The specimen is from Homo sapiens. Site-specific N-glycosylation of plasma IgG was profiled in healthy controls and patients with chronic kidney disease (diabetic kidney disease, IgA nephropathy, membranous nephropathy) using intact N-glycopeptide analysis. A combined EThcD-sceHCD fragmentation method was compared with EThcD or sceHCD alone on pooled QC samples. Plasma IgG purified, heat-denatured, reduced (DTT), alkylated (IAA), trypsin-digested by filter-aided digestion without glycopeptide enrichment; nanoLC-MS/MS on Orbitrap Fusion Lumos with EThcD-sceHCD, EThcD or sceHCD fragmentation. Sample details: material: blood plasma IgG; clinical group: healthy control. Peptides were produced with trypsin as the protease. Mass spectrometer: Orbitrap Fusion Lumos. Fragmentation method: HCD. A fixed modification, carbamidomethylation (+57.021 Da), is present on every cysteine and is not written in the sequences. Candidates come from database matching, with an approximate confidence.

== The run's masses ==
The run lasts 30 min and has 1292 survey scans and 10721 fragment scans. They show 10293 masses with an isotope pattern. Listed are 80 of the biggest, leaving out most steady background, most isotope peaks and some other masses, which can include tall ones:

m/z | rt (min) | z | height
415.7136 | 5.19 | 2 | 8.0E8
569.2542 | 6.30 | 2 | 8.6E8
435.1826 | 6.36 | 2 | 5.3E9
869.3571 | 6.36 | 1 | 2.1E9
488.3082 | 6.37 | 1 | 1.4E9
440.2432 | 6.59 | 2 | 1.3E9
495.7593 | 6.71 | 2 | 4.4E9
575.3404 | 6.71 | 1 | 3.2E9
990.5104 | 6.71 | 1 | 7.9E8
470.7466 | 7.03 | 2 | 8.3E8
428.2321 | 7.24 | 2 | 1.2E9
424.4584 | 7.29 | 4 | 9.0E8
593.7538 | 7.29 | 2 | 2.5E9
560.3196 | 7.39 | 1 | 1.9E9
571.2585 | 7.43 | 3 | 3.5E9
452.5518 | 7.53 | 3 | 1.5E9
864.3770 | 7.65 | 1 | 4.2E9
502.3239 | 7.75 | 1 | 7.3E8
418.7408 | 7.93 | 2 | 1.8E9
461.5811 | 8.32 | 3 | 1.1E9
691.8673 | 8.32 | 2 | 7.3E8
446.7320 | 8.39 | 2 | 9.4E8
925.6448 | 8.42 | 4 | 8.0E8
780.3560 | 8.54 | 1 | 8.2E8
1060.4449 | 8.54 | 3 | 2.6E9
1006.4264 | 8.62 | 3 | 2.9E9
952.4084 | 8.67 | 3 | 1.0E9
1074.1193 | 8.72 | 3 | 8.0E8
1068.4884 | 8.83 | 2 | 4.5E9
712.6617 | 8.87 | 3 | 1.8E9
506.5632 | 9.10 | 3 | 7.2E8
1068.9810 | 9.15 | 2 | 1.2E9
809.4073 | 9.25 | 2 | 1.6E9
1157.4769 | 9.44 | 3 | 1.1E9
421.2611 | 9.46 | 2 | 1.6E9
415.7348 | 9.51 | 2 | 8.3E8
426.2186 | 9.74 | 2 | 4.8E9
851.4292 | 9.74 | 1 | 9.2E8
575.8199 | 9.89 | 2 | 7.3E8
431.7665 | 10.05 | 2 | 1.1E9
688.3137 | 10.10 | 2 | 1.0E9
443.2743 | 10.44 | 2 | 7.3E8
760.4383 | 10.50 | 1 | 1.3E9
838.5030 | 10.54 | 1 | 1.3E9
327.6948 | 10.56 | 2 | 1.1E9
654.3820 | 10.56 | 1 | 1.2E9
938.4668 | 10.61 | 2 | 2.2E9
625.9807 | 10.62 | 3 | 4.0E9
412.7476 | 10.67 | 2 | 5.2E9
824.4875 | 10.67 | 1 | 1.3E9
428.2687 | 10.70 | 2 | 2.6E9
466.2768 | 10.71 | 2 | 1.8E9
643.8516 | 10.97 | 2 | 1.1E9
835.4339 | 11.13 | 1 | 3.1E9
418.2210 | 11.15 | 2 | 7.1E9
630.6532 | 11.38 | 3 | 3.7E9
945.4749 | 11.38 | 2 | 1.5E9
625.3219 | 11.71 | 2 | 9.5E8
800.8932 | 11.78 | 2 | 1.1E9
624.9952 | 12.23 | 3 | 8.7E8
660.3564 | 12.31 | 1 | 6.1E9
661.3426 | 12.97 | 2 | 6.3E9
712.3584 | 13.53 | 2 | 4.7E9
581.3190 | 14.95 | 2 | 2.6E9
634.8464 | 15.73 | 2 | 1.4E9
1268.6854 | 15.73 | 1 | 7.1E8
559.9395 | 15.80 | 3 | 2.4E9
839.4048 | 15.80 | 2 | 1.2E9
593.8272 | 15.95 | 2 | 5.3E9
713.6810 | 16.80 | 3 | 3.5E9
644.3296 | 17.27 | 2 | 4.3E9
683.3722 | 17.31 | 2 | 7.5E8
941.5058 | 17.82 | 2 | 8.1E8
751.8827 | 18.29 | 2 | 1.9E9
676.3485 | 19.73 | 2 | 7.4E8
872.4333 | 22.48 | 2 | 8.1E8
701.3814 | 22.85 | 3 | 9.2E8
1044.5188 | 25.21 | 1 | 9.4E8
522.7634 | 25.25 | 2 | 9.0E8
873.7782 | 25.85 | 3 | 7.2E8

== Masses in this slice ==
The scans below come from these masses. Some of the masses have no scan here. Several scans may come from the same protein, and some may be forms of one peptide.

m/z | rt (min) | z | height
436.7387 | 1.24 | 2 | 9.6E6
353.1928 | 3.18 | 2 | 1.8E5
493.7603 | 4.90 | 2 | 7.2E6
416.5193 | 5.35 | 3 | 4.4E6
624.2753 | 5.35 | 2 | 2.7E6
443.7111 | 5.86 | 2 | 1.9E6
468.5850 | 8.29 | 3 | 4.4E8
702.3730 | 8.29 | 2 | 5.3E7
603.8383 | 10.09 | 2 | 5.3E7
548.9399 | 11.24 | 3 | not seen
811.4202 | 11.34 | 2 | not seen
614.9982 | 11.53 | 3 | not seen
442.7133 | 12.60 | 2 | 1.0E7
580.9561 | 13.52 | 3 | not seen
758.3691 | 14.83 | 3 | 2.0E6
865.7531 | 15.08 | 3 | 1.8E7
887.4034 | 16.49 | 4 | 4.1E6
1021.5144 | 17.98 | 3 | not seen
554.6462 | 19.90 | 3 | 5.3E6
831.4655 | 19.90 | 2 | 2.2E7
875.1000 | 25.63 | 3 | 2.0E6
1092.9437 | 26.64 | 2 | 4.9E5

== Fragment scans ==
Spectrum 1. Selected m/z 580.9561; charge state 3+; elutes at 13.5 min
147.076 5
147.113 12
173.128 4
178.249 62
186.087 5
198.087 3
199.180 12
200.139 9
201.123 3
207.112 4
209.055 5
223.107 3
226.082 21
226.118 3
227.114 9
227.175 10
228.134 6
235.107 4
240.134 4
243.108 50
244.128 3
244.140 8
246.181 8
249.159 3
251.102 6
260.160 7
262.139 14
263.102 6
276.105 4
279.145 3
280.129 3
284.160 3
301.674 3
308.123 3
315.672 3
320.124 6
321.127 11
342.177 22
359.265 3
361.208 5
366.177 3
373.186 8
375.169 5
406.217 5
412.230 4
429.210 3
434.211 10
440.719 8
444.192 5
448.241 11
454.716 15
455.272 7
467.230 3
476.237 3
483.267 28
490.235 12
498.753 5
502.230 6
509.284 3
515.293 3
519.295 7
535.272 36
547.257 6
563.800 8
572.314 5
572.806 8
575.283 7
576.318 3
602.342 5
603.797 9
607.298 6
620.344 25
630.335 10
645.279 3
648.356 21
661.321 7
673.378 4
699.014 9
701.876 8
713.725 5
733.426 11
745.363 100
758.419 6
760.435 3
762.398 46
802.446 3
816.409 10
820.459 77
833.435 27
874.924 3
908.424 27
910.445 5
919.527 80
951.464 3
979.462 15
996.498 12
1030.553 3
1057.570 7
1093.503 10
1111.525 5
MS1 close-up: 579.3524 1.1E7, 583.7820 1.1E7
Likeliest peptide: SRPAAFDYANLSSVDK 99%
Protein: Protease 1 (P15636, Achromobacter lyticus), a common contaminant
Peak assignments:
* 147.113 = y1
* 262.139 = y2
* 361.208 = y3
* 448.241 = y4
* 535.272 = y5
* 648.356 = y6
* 762.398 = y7
* 833.435 = y8
* 996.498 = y9
* 498.753 = y9^2
* 1111.525 = y10
* 244.140 = b2
* 412.230 = b4
* 483.267 = b5
* 630.335 = b6
* 315.672 = b6^2
* 745.363 = b7
* 373.186 = b7^2
* 908.424 = b8
* 454.716 = b8^2
* 979.462 = b9
* 490.235 = b9^2
* 1093.503 = b10
* 547.257 = b10^2
* 603.797 = b11^2
* 244.128 = y2-H2O
* 816.409 = y8-NH3
* 227.114 = b2-NH3
* 455.272 = a5
* 602.342 = a6
* 951.464 = a9
* 575.283 = prec-NH3^3
* 173.128 = int LS-CO
* 186.087 = int AN
* 200.139 = int NL-CO
* 201.123 = int LS
* 207.112 = int YA-CO
* 228.134 = int NL
* 235.107 = int YA
* 240.134 = int PAA
* 263.102 = int FD
* 502.230 = int PAAFD

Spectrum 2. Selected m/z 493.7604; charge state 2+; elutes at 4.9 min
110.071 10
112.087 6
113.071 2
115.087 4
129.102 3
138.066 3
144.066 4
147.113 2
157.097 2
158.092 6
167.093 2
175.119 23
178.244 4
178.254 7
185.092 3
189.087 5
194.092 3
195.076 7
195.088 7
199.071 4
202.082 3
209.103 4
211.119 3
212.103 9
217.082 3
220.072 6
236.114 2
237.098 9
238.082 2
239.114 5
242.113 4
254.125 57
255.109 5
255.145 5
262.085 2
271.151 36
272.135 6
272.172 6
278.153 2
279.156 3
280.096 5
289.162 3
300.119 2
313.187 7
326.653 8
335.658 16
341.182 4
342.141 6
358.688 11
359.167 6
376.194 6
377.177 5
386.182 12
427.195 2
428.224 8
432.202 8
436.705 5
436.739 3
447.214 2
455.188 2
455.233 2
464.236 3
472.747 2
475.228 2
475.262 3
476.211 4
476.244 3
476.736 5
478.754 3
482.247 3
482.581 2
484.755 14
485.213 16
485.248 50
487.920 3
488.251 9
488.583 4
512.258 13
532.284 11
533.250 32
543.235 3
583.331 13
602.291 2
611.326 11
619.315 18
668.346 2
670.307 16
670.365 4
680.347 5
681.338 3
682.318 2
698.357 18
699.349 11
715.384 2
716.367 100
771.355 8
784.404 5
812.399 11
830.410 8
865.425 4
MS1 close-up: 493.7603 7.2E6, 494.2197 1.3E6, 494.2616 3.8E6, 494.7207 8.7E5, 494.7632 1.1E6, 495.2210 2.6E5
Likeliest peptide: NRPSGVSNR 99%
Protein: Immunoglobulin lambda variable 2-14 (IGLV2-14, P01704)
Peak assignments:
* 175.119 = y1
* 289.162 = y2
* 376.194 = y3
* 475.262 = y4
* 532.284 = y5
* 619.315 = y6
* 716.367 = y7
* 358.688 = y7^2
* 436.739 = y8^2
* 271.151 = b2
* 455.233 = b4
* 512.258 = b5
* 611.326 = b6
* 698.357 = b7
* 812.399 = b8
* 158.092 = y1-NH3
* 272.135 = y2-NH3
* 359.167 = y3-NH3
* 602.291 = y6-NH3
* 699.349 = y7-NH3
* 428.224 = y8-NH3^2
* 254.125 = b2-NH3
* 680.347 = b7-H2O
* 681.338 = b7-NH3
* 583.331 = a6
* 670.365 = a7
* 784.404 = a8
* 484.755 = prec-H2O^2
* 485.248 = prec-NH3^2
* 129.102 = int GV-CO
* 157.097 = int GV
* 185.092 = int PS
* 202.082 = int SN
* 242.113 = int PSG
* 341.182 = int PSGV
* 112.087 = immonium R-NH3

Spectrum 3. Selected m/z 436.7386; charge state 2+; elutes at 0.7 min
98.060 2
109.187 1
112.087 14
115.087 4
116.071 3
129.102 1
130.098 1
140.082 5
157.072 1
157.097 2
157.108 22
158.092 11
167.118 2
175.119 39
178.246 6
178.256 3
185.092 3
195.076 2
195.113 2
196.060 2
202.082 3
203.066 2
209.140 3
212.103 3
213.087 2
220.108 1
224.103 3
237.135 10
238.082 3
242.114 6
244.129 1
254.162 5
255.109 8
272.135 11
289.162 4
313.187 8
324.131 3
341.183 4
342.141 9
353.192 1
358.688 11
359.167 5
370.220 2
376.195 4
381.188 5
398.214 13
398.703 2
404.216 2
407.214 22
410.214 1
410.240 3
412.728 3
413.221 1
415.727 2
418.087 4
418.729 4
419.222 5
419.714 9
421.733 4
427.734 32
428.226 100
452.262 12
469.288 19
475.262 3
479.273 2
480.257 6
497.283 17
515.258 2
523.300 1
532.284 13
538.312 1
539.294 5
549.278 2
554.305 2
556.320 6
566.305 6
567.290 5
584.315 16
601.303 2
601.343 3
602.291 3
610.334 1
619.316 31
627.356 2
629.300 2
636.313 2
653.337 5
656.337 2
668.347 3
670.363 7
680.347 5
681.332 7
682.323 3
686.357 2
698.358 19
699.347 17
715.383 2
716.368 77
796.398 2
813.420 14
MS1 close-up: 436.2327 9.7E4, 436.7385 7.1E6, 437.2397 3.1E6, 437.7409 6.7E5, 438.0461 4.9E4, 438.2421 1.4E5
Compared with scan 2, the neutral mass is about 114.04 Da lighter. Shared peaks include scan 2's y1, y2, y3, y4, y5, y6, y7 and y7^2. Shifted by that mass: that scan's b5 to 398.214 (b4 here), b6 to 497.283 (b5 here), b7 to 584.315 (b6 here), b8 to 698.358 (b7 here).
Likeliest peptide: RPSGVSNR 99%
Protein: Immunoglobulin lambda variable 2-14 (IGLV2-14, P01704) (or a close relative)
Peak assignments:
* 175.119 = y1
* 289.162 = y2
* 376.195 = y3
* 475.262 = y4
* 532.284 = y5
* 619.316 = y6
* 716.368 = y7
* 358.688 = y7^2
* 254.162 = b2
* 398.214 = b4
* 497.283 = b5
* 584.315 = b6
* 698.358 = b7
* 157.108 = y1-H2O
* 158.092 = y1-NH3
* 272.135 = y2-NH3
* 359.167 = y3-NH3
* 515.258 = y5-NH3
* 601.303 = y6-H2O
* 602.291 = y6-NH3
* 699.347 = y7-NH3
* 237.135 = b2-NH3
* 381.188 = b4-NH3
* 479.273 = b5-H2O
* 480.257 = b5-NH3
* 566.305 = b6-H2O
* 567.290 = b6-NH3
* 680.347 = b7-H2O
* 681.332 = b7-NH3
* 370.220 = a4
* 469.288 = a5
* 556.320 = a6
* 670.363 = a7
* 427.734 = prec-H2O^2
* 428.226 = prec-NH3^2
* 129.102 = int GV-CO
* 157.097 = int GV
* 185.092 = int PS
* 202.082 = int SN
* 224.103 = int PSG-H2O
* 242.114 = int PSG
* 244.129 = int SGV
* 341.183 = int PSGV
* 112.087 = immonium R-NH3

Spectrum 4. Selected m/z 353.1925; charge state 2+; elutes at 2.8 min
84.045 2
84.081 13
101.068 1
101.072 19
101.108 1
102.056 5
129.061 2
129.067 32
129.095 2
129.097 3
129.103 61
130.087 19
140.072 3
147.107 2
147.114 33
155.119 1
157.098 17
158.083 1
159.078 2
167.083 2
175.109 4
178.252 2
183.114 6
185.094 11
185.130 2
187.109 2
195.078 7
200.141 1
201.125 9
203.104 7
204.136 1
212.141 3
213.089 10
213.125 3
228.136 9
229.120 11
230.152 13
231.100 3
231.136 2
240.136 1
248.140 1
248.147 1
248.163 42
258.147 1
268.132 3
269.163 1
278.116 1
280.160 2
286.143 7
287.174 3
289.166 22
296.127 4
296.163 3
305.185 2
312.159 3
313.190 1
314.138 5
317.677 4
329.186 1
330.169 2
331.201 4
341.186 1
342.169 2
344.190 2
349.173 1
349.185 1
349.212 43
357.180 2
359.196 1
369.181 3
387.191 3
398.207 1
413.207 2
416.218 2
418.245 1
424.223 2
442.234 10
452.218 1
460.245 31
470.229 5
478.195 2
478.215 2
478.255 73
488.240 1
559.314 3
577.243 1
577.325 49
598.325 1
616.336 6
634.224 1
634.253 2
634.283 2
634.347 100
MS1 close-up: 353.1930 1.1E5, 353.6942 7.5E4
Likeliest peptide: AGVETTK 99%
Protein: Immunoglobulin lambda-1 light chain (P0DOX8) (or a close relative)
Peak assignments:
* 147.114 = y1
* 248.163 = y2
* 349.212 = y3
* 478.255 = y4
* 577.325 = y5
* 289.166 = y5^2
* 634.347 = y6
* 317.677 = y6^2
* 129.067 = b2
* 228.136 = b3
* 357.180 = b4
* 129.103 = y1-H2O
* 130.087 = y1-NH3
* 230.152 = y2-H2O
* 231.136 = y2-NH3
* 331.201 = y3-H2O
* 460.245 = y4-H2O
* 559.314 = y5-H2O
* 280.160 = y5-H2O^2
* 616.336 = y6-H2O
* 101.072 = a2
* 200.141 = a3
* 329.186 = a4
* 344.190 = prec-H2O^2
* 157.098 = int GV
* 175.109 = int TT-CO
* 185.094 = int TT-H2O
* 201.125 = int VE-CO
* 203.104 = int TT
* 213.089 = int ET-H2O
* 229.120 = int VE
* 231.100 = int ET
* 268.132 = int GVE-H2O
* 286.143 = int GVE
* 312.159 = int VET-H2O
* 330.169 = int VET
* 387.191 = int GVET
* 84.045 = immonium E-H2O
* 84.081 = immonium K-NH3
* 101.108 = immonium K
* 102.056 = immonium E

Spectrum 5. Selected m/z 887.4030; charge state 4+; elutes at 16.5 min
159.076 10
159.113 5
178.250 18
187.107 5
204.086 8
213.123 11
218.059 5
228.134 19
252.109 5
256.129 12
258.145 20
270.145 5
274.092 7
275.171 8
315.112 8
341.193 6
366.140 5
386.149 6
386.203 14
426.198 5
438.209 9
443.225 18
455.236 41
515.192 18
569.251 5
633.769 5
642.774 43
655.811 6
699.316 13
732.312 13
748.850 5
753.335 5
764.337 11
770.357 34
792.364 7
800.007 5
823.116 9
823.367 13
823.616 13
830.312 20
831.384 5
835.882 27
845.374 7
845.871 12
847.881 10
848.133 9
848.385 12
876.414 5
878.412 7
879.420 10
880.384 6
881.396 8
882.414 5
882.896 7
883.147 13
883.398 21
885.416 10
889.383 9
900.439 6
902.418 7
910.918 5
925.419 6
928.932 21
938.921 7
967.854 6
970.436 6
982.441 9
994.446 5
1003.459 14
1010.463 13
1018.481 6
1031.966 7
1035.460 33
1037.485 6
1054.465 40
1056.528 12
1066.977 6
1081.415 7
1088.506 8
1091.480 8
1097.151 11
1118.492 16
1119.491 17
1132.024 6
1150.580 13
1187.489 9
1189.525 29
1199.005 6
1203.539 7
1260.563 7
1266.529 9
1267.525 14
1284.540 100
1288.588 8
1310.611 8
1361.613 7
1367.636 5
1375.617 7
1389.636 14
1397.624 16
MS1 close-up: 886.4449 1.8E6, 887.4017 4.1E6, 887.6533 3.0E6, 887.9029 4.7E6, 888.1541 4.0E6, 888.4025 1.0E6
Likeliest peptide: SAVQGPPERDLCGCYSVSSVLPGCAEPW(diox)NHGK 90%
Protein: Immunoglobulin heavy constant alpha 1 (IGHA1, P01876)
Peak assignments:
* 341.193 = y3
* 455.236 = y4
* 770.357 = y6
* 970.436 = y8
* 1187.489 = y10
* 1284.540 = y11
* 642.774 = y11^2
* 1397.624 = y12
* 699.316 = y12^2
* 748.850 = y13^2
* 792.364 = y14^2
* 835.882 = y15^2
* 885.416 = y16^2
* 928.932 = y17^2
* 1010.463 = y18^2
* 1199.005 = y21^2
* 1035.460 = y27^3
* 1054.465 = y28^3
* 1097.151 = y29^3
* 823.116 = y29^4
* 847.881 = y30^4
* 159.076 = b2
* 258.145 = b3
* 386.203 = b4
* 443.225 = b5
* 1150.580 = b11
* 1310.611 = b12
* 655.811 = b12^2
* 1367.636 = b13
* 764.337 = b14^2
* 845.871 = b15^2
* 889.383 = b16^2
* 938.921 = b17^2
* 982.441 = b18^2
* 1132.024 = b21^2
* 187.107 = y2-NH3
* 438.209 = y4-NH3
* 753.335 = y6-NH3
* 881.396 = y7-H2O
* 1266.529 = y11-H2O
* 1267.525 = y11-NH3
* 633.769 = y11-H2O^2
* 876.414 = y16-H2O^2
* 426.198 = b5-NH3
* 880.384 = b16-H2O^2
* 1066.977 = b20-NH3^2
* 882.896 = prec-H2O^4
* 883.147 = prec-NH3^4
* 218.059 = int CG
* 228.134 = int VQ
* 252.109 = int NH
* 315.112 = int PGC
* 386.149 = int PGCA
* 515.192 = int PGCAE
* 823.367 = y29^4 13C
* 823.616 = y29^4 13C2
* 848.133 = y30^4 13C
* 848.385 = y30^4 13C2
* 883.398 = prec-NH3^4 13C

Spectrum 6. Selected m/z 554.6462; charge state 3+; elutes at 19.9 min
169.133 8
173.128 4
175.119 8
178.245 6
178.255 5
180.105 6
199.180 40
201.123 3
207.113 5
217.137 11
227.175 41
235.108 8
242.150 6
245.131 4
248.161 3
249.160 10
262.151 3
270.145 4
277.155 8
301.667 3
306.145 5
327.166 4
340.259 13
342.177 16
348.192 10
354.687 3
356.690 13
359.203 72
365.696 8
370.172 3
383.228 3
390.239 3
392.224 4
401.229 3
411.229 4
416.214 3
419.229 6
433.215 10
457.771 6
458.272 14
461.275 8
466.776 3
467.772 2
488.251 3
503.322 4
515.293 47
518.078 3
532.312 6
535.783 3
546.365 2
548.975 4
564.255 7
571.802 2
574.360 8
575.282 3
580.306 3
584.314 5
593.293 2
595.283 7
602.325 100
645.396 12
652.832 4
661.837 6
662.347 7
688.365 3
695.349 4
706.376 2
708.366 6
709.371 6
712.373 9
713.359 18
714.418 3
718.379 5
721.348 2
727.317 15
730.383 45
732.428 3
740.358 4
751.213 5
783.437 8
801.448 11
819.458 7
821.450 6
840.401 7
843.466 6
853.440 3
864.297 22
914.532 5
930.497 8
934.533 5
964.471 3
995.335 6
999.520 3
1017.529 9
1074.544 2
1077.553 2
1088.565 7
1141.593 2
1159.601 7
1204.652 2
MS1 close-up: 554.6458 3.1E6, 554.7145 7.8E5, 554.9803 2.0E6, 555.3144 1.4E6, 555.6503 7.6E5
Likeliest peptide: LLIYAASSLQSGVPSR 99%
Protein: Immunoglobulin kappa variable 1-39 (IGKV1-39, P01597) (or a close relative)
Peak assignments:
* 175.119 = y1
* 262.151 = y2
* 359.203 = y3
* 180.105 = y3^2
* 458.272 = y4
* 515.293 = y5
* 602.325 = y6
* 301.667 = y6^2
* 730.383 = y7
* 365.696 = y7^2
* 843.466 = y8
* 930.497 = y9
* 1017.529 = y10
* 1088.565 = y11
* 1159.601 = y12
* 580.306 = y12^2
* 661.837 = y13^2
* 718.379 = y14^2
* 227.175 = b2
* 340.259 = b3
* 503.322 = b4
* 574.360 = b5
* 645.396 = b6
* 732.428 = b7
* 819.458 = b8
* 1204.652 = b12
* 342.177 = y3-NH3
* 584.314 = y6-H2O
* 712.373 = y7-H2O
* 713.359 = y7-NH3
* 356.690 = y7-H2O^2
* 999.520 = y10-H2O
* 535.783 = y11-H2O^2
* 1141.593 = y12-H2O
* 652.832 = y13-H2O^2
* 709.371 = y14-H2O^2
* 714.418 = b7-H2O
* 801.448 = b8-H2O
* 914.532 = b9-H2O
* 199.180 = a2
* 546.365 = a5
* 173.128 = int SL-CO
* 201.123 = int SL
* 207.113 = int YA-CO
* 235.108 = int YA
* 242.150 = int LQ
* 249.160 = int IY-CO
* 277.155 = int IY
* 306.145 = int YAA
* 348.192 = int IYA
* 390.239 = int LIY
* 416.214 = int SSLQ
* 419.229 = int IYAA
* 461.275 = int LIYA

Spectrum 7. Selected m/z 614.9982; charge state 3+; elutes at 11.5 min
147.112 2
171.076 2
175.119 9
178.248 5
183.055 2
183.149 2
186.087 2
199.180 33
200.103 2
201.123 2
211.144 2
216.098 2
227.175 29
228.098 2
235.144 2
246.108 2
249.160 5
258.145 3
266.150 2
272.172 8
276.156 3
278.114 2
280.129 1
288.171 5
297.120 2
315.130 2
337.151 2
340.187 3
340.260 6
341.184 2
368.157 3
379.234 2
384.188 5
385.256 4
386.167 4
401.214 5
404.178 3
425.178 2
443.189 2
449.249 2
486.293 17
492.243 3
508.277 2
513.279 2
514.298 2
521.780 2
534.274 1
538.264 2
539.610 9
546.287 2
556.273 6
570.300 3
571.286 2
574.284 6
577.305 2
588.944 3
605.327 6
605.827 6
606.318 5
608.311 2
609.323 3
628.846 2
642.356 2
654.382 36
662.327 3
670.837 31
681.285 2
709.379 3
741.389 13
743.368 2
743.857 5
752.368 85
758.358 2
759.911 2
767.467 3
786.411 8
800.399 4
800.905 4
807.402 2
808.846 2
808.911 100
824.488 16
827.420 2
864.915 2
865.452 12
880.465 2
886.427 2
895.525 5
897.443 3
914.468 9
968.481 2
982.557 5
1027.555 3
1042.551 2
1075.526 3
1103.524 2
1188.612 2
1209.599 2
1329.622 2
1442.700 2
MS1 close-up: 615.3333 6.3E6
Likeliest peptide: unassigned

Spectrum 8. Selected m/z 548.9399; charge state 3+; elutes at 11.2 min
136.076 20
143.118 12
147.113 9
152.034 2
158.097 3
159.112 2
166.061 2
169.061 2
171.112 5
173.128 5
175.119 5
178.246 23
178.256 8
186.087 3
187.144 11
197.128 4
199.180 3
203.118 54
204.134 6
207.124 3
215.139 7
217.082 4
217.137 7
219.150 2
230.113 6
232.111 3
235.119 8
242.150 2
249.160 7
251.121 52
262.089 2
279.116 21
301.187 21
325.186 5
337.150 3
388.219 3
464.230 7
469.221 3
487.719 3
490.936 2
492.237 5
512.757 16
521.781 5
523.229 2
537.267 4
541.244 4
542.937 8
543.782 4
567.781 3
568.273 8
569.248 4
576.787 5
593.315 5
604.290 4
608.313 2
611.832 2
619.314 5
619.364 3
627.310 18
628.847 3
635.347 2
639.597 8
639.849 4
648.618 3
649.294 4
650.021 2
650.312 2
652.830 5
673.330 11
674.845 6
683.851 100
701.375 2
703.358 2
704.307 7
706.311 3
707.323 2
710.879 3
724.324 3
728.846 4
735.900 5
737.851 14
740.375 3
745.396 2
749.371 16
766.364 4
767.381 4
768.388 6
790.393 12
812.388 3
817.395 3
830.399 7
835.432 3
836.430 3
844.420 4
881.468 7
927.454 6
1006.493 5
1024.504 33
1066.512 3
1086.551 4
Likeliest peptide: FMLTQPHSVSESPGK 99%
Protein: Immunoglobulin lambda variable 6-57 (IGLV6-57, P01721)
Peak assignments:
* 147.113 = y1
* 204.134 = y2
* 301.187 = y3
* 388.219 = y4
* 604.290 = y6
* 703.358 = y7
* 790.393 = y8
* 927.454 = y9
* 464.230 = y9^2
* 1024.504 = y10
* 512.757 = y10^2
* 576.787 = y11^2
* 627.310 = y12^2
* 683.851 = y13^2
* 749.371 = y14^2
* 279.116 = b2
* 1006.493 = y10-H2O
* 567.781 = y11-H2O^2
* 568.273 = y11-NH3^2
* 674.845 = y13-H2O^2
* 251.121 = a2
* 542.937 = prec-H2O^3
* 187.144 = int LT-CO
* 197.128 = int LT-H2O
* 207.124 = int PH-CO
* 215.139 = int LT
* 217.082 = int SE
* 230.113 = int TQ
* 235.119 = int PH

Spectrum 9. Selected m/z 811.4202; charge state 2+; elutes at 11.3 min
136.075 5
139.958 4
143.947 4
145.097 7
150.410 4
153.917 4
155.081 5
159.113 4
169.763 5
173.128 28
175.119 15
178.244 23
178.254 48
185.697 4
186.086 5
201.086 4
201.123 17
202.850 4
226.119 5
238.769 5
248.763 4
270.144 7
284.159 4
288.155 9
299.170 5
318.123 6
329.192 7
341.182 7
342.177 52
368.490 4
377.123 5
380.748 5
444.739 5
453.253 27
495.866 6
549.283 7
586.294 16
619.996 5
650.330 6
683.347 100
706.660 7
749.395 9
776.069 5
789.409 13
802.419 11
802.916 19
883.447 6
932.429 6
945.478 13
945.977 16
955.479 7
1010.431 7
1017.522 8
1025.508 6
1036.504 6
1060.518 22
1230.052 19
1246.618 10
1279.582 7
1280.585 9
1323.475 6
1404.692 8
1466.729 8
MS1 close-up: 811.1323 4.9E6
Likeliest peptide: SLSASVGDRVTITCR 99%
Protein: Immunoglobulin kappa variable 1-39 (IGKV1-39, P01597) (or a close relative)
Peak assignments:
* 175.119 = y1
* 549.283 = y4
* 650.330 = y5
* 749.395 = y6
* 453.253 = y7^2
* 201.123 = b2
* 288.155 = b3
* 318.123 = y2-NH3
* 444.739 = y7-NH3^2
* 1060.518 = y9-NH3
* 1246.618 = y11-NH3
* 1404.692 = y13-NH3
* 270.144 = b3-H2O
* 341.182 = b4-H2O
* 955.479 = b10-NH3
* 173.128 = a2
* 802.419 = prec-H2O^2
* 802.916 = prec-H2O^2 13C

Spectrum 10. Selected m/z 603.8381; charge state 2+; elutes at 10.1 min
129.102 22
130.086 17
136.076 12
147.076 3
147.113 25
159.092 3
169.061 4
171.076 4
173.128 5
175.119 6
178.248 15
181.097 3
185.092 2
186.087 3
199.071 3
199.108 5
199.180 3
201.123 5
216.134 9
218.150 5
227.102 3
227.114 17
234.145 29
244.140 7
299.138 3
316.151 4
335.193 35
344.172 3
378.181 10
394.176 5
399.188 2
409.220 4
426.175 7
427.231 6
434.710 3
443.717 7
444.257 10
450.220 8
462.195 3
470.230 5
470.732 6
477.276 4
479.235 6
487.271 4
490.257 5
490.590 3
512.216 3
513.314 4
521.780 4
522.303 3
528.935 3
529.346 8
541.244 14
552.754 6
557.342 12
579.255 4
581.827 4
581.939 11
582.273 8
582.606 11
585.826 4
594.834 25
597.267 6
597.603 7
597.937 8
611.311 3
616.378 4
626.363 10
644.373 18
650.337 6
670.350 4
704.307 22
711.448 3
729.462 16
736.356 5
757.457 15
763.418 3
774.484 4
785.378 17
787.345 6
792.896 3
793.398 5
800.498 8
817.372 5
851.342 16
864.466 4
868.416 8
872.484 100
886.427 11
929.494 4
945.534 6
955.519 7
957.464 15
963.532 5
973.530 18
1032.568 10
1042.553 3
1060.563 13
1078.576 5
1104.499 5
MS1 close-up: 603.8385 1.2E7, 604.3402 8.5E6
Likeliest peptide: none found

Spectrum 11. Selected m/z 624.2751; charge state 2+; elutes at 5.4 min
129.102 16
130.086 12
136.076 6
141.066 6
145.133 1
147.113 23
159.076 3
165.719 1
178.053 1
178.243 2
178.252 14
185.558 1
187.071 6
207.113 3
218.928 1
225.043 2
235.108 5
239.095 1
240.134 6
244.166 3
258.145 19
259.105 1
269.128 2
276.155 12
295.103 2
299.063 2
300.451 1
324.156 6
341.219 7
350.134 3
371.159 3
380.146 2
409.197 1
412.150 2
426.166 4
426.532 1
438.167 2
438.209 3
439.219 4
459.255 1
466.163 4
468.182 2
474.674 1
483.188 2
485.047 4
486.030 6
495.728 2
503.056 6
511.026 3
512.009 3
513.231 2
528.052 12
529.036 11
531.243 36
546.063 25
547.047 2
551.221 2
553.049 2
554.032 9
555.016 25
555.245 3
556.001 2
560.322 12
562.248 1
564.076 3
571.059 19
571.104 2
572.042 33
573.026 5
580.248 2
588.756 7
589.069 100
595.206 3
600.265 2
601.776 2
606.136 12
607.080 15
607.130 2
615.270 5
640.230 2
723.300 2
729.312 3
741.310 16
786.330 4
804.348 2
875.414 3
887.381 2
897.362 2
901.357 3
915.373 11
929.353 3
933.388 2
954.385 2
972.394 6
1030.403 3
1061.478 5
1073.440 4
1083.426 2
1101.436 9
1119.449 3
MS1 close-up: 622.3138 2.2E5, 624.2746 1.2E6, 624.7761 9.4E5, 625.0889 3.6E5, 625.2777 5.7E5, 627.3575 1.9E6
Likeliest peptide: SDQLSDYYEK 95%
Protein: Apolipoprotein B-100 (APOB, P04114)
Peak assignments:
* 147.113 = y1
* 276.155 = y2
* 439.219 = y3
* 804.348 = y6
* 531.243 = b5
* 972.394 = b8
* 1101.436 = b9
* 129.102 = y1-H2O
* 130.086 = y1-NH3
* 258.145 = y2-H2O
* 786.330 = y6-H2O
* 513.231 = b5-H2O
* 954.385 = b8-H2O
* 1083.426 = b9-H2O
* 1073.440 = a9
* 615.270 = prec-H2O^2
* 136.076 = immonium Y

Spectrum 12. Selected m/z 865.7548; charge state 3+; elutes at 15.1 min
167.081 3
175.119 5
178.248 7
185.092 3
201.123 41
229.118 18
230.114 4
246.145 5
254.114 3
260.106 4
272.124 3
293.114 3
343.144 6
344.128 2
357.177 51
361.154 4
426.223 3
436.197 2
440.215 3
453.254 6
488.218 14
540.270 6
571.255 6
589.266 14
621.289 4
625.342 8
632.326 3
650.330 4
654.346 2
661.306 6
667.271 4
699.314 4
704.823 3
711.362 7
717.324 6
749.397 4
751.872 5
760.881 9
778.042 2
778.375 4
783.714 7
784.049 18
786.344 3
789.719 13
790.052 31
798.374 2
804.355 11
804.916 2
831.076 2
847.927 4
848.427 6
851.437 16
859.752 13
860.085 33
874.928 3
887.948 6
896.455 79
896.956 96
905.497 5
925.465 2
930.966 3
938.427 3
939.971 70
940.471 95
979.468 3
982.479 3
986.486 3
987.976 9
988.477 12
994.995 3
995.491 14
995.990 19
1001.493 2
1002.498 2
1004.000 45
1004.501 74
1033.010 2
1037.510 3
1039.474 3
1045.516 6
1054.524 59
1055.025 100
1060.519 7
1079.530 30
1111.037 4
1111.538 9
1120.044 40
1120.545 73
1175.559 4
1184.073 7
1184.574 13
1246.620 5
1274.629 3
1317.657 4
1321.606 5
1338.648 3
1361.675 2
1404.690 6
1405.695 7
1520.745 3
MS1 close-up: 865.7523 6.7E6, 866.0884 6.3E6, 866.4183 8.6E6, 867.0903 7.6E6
Likeliest peptide: DIQMTQSPSSVSASVGDRVTITCR 99%
Protein: Immunoglobulin kappa variable 1D-12 (IGKV1D-12, P01611) (or a close relative)
Peak assignments:
* 175.119 = y1
* 436.197 = y3
* 650.330 = y5
* 749.397 = y6
* 905.497 = y7
* 453.254 = y7^2
* 632.326 = y11^2
* 711.362 = y13^2
* 847.927 = y16^2
* 896.455 = y17^2
* 939.971 = y18^2
* 1004.000 = y19^2
* 1054.524 = y20^2
* 1120.044 = y21^2
* 1184.073 = y22^2
* 789.719 = y22^3
* 229.118 = b2
* 357.177 = b3
* 488.218 = b4
* 589.266 = b5
* 717.324 = b6
* 804.355 = b7
* 1060.519 = y9-NH3
* 1246.620 = y11-NH3
* 1317.657 = y12-NH3
* 1404.690 = y13-NH3
* 887.948 = y17-NH3^2
* 930.966 = y18-H2O^2
* 994.995 = y19-H2O^2
* 995.491 = y19-NH3^2
* 1045.516 = y20-H2O^2
* 1111.037 = y21-H2O^2
* 1111.538 = y21-NH3^2
* 1175.559 = y22-NH3^2
* 571.255 = b5-H2O
* 699.314 = b6-H2O
* 786.344 = b7-H2O
* 201.123 = a2
* 859.752 = prec-H2O^3
* 860.085 = prec-NH3^3
* 167.081 = int SP-H2O
* 185.092 = int SP
* 230.114 = int TQ
* 254.114 = int SPS-H2O
* 260.106 = int QM
* 272.124 = int SPS
* 343.144 = int QMT-H2O
* 361.154 = int QMT
* 790.052 = y22^3 13C
* 848.427 = y16^2 13C
* 896.956 = y17^2 13C
* 940.471 = y18^2 13C
* 995.990 = y19-NH3^2 13C
* 1004.501 = y19^2 13C
* 1055.025 = y20^2 13C
* 1120.545 = y21^2 13C
* 1184.574 = y22^2 13C
* 1405.695 = y13-NH3 13C

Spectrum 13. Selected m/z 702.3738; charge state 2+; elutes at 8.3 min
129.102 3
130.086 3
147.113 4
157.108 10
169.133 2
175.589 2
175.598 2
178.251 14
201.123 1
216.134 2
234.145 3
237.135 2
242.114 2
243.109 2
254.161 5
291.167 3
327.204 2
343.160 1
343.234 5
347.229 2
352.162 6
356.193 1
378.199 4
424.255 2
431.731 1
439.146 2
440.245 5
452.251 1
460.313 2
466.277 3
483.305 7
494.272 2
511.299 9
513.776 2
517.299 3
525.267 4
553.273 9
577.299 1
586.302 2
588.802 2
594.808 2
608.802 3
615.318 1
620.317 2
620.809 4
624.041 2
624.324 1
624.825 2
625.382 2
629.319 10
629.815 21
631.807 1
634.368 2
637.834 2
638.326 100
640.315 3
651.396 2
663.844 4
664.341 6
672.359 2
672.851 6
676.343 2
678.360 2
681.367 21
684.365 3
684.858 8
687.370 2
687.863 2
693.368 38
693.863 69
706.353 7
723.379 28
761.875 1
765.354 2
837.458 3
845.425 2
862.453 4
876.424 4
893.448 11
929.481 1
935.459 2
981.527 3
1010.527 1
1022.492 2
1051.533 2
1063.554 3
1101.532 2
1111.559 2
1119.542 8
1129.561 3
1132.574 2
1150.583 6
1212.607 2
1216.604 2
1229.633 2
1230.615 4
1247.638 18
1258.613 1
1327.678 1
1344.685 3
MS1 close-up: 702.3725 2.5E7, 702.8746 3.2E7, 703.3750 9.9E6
Likeliest peptide: RPSGIPDRFSGSK 99%
Protein: Immunoglobulin lambda variable 1-51 (IGLV1-51, P01701)
Peak assignments:
* 147.113 = y1
* 234.145 = y2
* 291.167 = y3
* 378.199 = y4
* 525.267 = y5
* 681.367 = y6
* 893.448 = y8
* 1063.554 = y10
* 1150.583 = y11
* 1247.638 = y12
* 624.324 = y12^2
* 254.161 = b2
* 511.299 = b5
* 723.379 = b7
* 440.245 = b8^2
* 513.776 = b9^2
* 629.319 = b12^2
* 129.102 = y1-H2O
* 130.086 = y1-NH3
* 216.134 = y2-H2O
* 664.341 = y6-NH3
* 876.424 = y8-NH3
* 1132.574 = y11-H2O
* 1229.633 = y12-H2O
* 1230.615 = y12-NH3
* 615.318 = y12-H2O^2
* 237.135 = b2-NH3
* 494.272 = b5-NH3
* 706.353 = b7-NH3
* 862.453 = b8-NH3
* 431.731 = b8-NH3^2
* 620.317 = b12-H2O^2
* 620.809 = b12-NH3^2
* 483.305 = a5
* 693.368 = prec-H2O^2
* 693.863 = prec-NH3^2
* 242.114 = int PSG
* 452.251 = int PSGIP
* 624.825 = y12^2 13C

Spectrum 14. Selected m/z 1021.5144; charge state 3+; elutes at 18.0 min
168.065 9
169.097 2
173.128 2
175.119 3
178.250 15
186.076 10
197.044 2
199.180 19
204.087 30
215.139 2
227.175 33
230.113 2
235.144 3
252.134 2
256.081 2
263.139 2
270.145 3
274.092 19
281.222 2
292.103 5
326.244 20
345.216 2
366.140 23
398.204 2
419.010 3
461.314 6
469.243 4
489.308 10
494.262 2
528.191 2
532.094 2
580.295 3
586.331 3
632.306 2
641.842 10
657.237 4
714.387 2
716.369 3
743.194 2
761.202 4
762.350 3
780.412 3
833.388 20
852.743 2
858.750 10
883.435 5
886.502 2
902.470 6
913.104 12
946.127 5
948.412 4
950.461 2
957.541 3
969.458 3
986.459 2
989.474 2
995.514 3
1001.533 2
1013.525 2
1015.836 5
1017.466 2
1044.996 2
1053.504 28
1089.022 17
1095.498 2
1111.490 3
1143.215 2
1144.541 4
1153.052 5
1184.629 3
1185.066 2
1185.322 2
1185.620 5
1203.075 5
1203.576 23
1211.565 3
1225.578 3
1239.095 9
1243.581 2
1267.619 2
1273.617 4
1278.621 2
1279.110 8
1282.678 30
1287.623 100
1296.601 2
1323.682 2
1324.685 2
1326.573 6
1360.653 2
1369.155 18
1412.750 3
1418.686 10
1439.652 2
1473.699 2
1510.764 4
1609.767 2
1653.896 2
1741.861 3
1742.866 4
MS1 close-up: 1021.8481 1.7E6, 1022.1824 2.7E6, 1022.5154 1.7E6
Likeliest peptide: LLVYPATQAPAGDRGLISQYDASNNNSAR 99%
Protein: Protease 1 (P15636, Achromobacter lyticus), a common contaminant
Peak assignments:
* 175.119 = y1
* 762.350 = y7
* 833.388 = y8
* 948.412 = y9
* 1326.573 = y12
* 1439.652 = y13
* 1609.767 = y15
* 883.435 = y16^2
* 969.458 = y18^2
* 1053.504 = y20^2
* 1089.022 = y21^2
* 1153.052 = y22^2
* 1203.576 = y23^2
* 1239.095 = y24^2
* 1287.623 = y25^2
* 1369.155 = y26^2
* 913.104 = y26^3
* 1418.686 = y27^2
* 946.127 = y27^3
* 227.175 = b2
* 326.244 = b3
* 489.308 = b4
* 886.502 = b8
* 957.541 = b9
* 1044.996 = y20-NH3^2
* 1144.541 = y22-NH3^2
* 1278.621 = y25-H2O^2
* 1279.110 = y25-NH3^2
* 1185.620 = b23-H2O^2
* 199.180 = a2
* 461.314 = a4
* 1015.836 = prec-NH3^3
* 169.097 = int PA
* 230.113 = int TQ
* 235.144 = int VY-CO
* 252.134 = int PAT-H2O
* 263.139 = int VY
* 270.145 = int PAT
* 398.204 = int PATQ
* 469.243 = int PATQA

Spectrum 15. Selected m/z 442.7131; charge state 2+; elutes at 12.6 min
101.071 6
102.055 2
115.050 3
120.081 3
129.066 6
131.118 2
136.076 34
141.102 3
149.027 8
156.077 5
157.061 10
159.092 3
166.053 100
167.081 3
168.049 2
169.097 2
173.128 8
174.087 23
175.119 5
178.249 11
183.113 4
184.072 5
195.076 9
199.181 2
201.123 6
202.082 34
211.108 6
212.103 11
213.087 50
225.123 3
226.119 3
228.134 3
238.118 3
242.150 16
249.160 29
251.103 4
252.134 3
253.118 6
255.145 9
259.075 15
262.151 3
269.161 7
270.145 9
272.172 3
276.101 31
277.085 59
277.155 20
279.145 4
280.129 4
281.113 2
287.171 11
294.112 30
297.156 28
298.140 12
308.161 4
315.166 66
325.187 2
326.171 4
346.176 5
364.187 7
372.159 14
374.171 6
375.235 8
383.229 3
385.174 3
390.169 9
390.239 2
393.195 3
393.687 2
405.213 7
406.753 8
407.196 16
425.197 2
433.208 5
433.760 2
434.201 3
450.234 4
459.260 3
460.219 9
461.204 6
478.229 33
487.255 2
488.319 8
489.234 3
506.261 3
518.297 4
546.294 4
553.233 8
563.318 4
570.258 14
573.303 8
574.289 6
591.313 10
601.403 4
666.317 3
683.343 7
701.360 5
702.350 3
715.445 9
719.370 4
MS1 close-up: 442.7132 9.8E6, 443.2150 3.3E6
Likeliest peptide: NSLYLQM(ox) 99%
Protein: Immunoglobulin heavy variable 3-7 (IGHV3-7, P01780) (or a close relative)
Peak assignments:
* 166.053 = y1
* 294.112 = y2
* 407.196 = y3
* 570.258 = y4
* 683.343 = y5
* 202.082 = b2
* 315.166 = b3
* 478.229 = b4
* 591.313 = b5
* 719.370 = b6
* 102.055 = y1-CH4SO
* 276.101 = y2-H2O
* 277.085 = y2-NH3
* 390.169 = y3-NH3
* 506.261 = y4-CH4SO
* 553.233 = y4-NH3
* 666.317 = y5-NH3
* 184.072 = b2-H2O
* 297.156 = b3-H2O
* 298.140 = b3-NH3
* 460.219 = b4-H2O
* 461.204 = b4-NH3
* 573.303 = b5-H2O
* 574.289 = b5-NH3
* 701.360 = b6-H2O
* 702.350 = b6-NH3
* 174.087 = a2
* 287.171 = a3
* 450.234 = a4
* 563.318 = a5
* 434.201 = prec-NH3^2
* 173.128 = int SL-CO
* 183.113 = int SL-H2O
* 201.123 = int SL
* 242.150 = int LQ
* 249.160 = int LY-CO
* 277.155 = int LY
* 346.176 = int SLY-H2O
* 364.187 = int SLY
* 390.239 = int LYL
* 405.213 = int YLQ
* 518.297 = int LYLQ
* 101.071 = immonium Q
* 136.076 = immonium Y

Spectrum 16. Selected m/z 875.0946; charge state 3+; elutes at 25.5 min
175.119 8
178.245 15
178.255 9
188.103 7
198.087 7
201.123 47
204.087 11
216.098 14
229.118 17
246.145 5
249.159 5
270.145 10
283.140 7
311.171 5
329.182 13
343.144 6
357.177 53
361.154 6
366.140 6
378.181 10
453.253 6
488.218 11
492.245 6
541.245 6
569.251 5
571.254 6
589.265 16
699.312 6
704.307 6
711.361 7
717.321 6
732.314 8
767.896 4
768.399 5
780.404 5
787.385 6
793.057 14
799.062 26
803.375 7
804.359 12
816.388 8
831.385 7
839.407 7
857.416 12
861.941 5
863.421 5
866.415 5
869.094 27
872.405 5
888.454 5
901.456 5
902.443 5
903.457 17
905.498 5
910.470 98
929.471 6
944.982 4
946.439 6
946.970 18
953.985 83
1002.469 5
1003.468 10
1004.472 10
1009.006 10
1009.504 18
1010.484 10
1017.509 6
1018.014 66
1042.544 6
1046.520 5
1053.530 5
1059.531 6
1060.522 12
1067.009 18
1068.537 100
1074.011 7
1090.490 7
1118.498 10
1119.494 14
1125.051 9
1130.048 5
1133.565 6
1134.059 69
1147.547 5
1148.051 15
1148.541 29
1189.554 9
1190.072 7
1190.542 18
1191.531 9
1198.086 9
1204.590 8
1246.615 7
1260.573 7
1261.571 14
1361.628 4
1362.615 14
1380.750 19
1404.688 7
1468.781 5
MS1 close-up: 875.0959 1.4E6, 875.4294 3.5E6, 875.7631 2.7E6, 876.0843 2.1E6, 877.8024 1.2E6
Likeliest peptide: NTLYLQMNNLRAEGTAVYYCAR selected as M+2 90%
Protein: Probable non-functional immunoglobulin heavy variable 3-38 (IGHV3-38, A0A0C4DH36)
Peak assignments:
* 175.119 = y1
* 569.251 = y4
* 732.314 = y5
* 831.385 = y6
* 1003.468 = y8
* 1260.573 = y11
* 216.098 = b2
* 329.182 = b3
* 492.245 = b4
* 198.087 = b2-H2O
* 311.171 = b3-H2O
* 1018.014 = b18-H2O^2
* 188.103 = a2
* 1004.472 = y8 13C
* 1261.571 = y11 13C
Probably co-isolated: DIQMTQSPSTLSASVGDRVTITCR/3 at m/z 875.10, with b2 229.118, b3 357.177, b4 488.218, b5 589.265, b6 717.321, b7 804.359, y7 905.498

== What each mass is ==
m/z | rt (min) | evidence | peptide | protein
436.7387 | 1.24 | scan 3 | RPSGVSNR | IGLV2-14 (or a close relative)
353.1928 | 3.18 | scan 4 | AGVETTK | Immunoglobulin lambda-1 light chain (P0DOX8) (or a close relative)
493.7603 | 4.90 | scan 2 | NRPSGVSNR | IGLV2-14
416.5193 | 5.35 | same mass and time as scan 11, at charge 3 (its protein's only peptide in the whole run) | SDQLSDYYEK | APOB (rests on one peptide)
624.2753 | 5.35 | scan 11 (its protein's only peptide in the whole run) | SDQLSDYYEK | APOB (rests on one peptide)
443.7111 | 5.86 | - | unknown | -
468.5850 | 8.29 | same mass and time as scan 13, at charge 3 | RPSGIPDRFSGSK | IGLV1-51
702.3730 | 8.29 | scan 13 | RPSGIPDRFSGSK | IGLV1-51
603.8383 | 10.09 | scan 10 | unknown | -
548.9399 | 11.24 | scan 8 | FMLTQPHSVSESPGK | IGLV6-57
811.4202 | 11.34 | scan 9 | SLSASVGDRVTITCR | IGKV1-39 (or a close relative)
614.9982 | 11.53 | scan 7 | unknown | -
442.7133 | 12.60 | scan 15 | NSLYLQM(ox) | IGHV3-7 (or a close relative)
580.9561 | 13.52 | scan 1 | SRPAAFDYANLSSVDK | Protease 1 (P15636) of Achromobacter lyticus, a contaminant
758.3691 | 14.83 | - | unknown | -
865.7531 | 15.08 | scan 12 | DIQMTQSPSSVSASVGDRVTITCR | IGKV1D-12 (or a close relative)
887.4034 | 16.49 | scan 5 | SAVQGPPERDLCGCYSVSSVLPGCAEPW(diox)NHGK | IGHA1
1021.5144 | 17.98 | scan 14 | LLVYPATQAPAGDRGLISQYDASNNNSAR | Protease 1 (P15636) of Achromobacter lyticus, a contaminant
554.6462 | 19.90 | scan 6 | LLIYAASSLQSGVPSR | IGKV1-39 (or a close relative)
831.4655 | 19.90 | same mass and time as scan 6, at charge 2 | LLIYAASSLQSGVPSR | IGKV1-39 (or a close relative)
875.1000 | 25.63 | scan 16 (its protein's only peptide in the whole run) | NTLYLQMNNLRAEGTAVYYCAR selected as M+2 | IGHV3-38 (rests on one peptide)
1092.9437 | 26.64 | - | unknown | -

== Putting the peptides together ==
- Scans 1 and 14: 2 peptides of Protease 1 (P15636, Achromobacter lyticus), a common contaminant. These scans cover residues 24-39 and 123-151 of its 653 residues.
- Scans 2 and 3: 2 peptides of Immunoglobulin lambda variable 2-14 (IGLV2-14, P01704). These scans cover residues 74-82 of its 120 residues. 1 of the peptides could also come from a close relative.
- Scans 6 and 9: 2 peptides of Immunoglobulin kappa variable 1-39 (IGKV1-39, P01597). These scans cover residues 32-46 and 68-83 of its 117 residues. Each could also come from a close relative.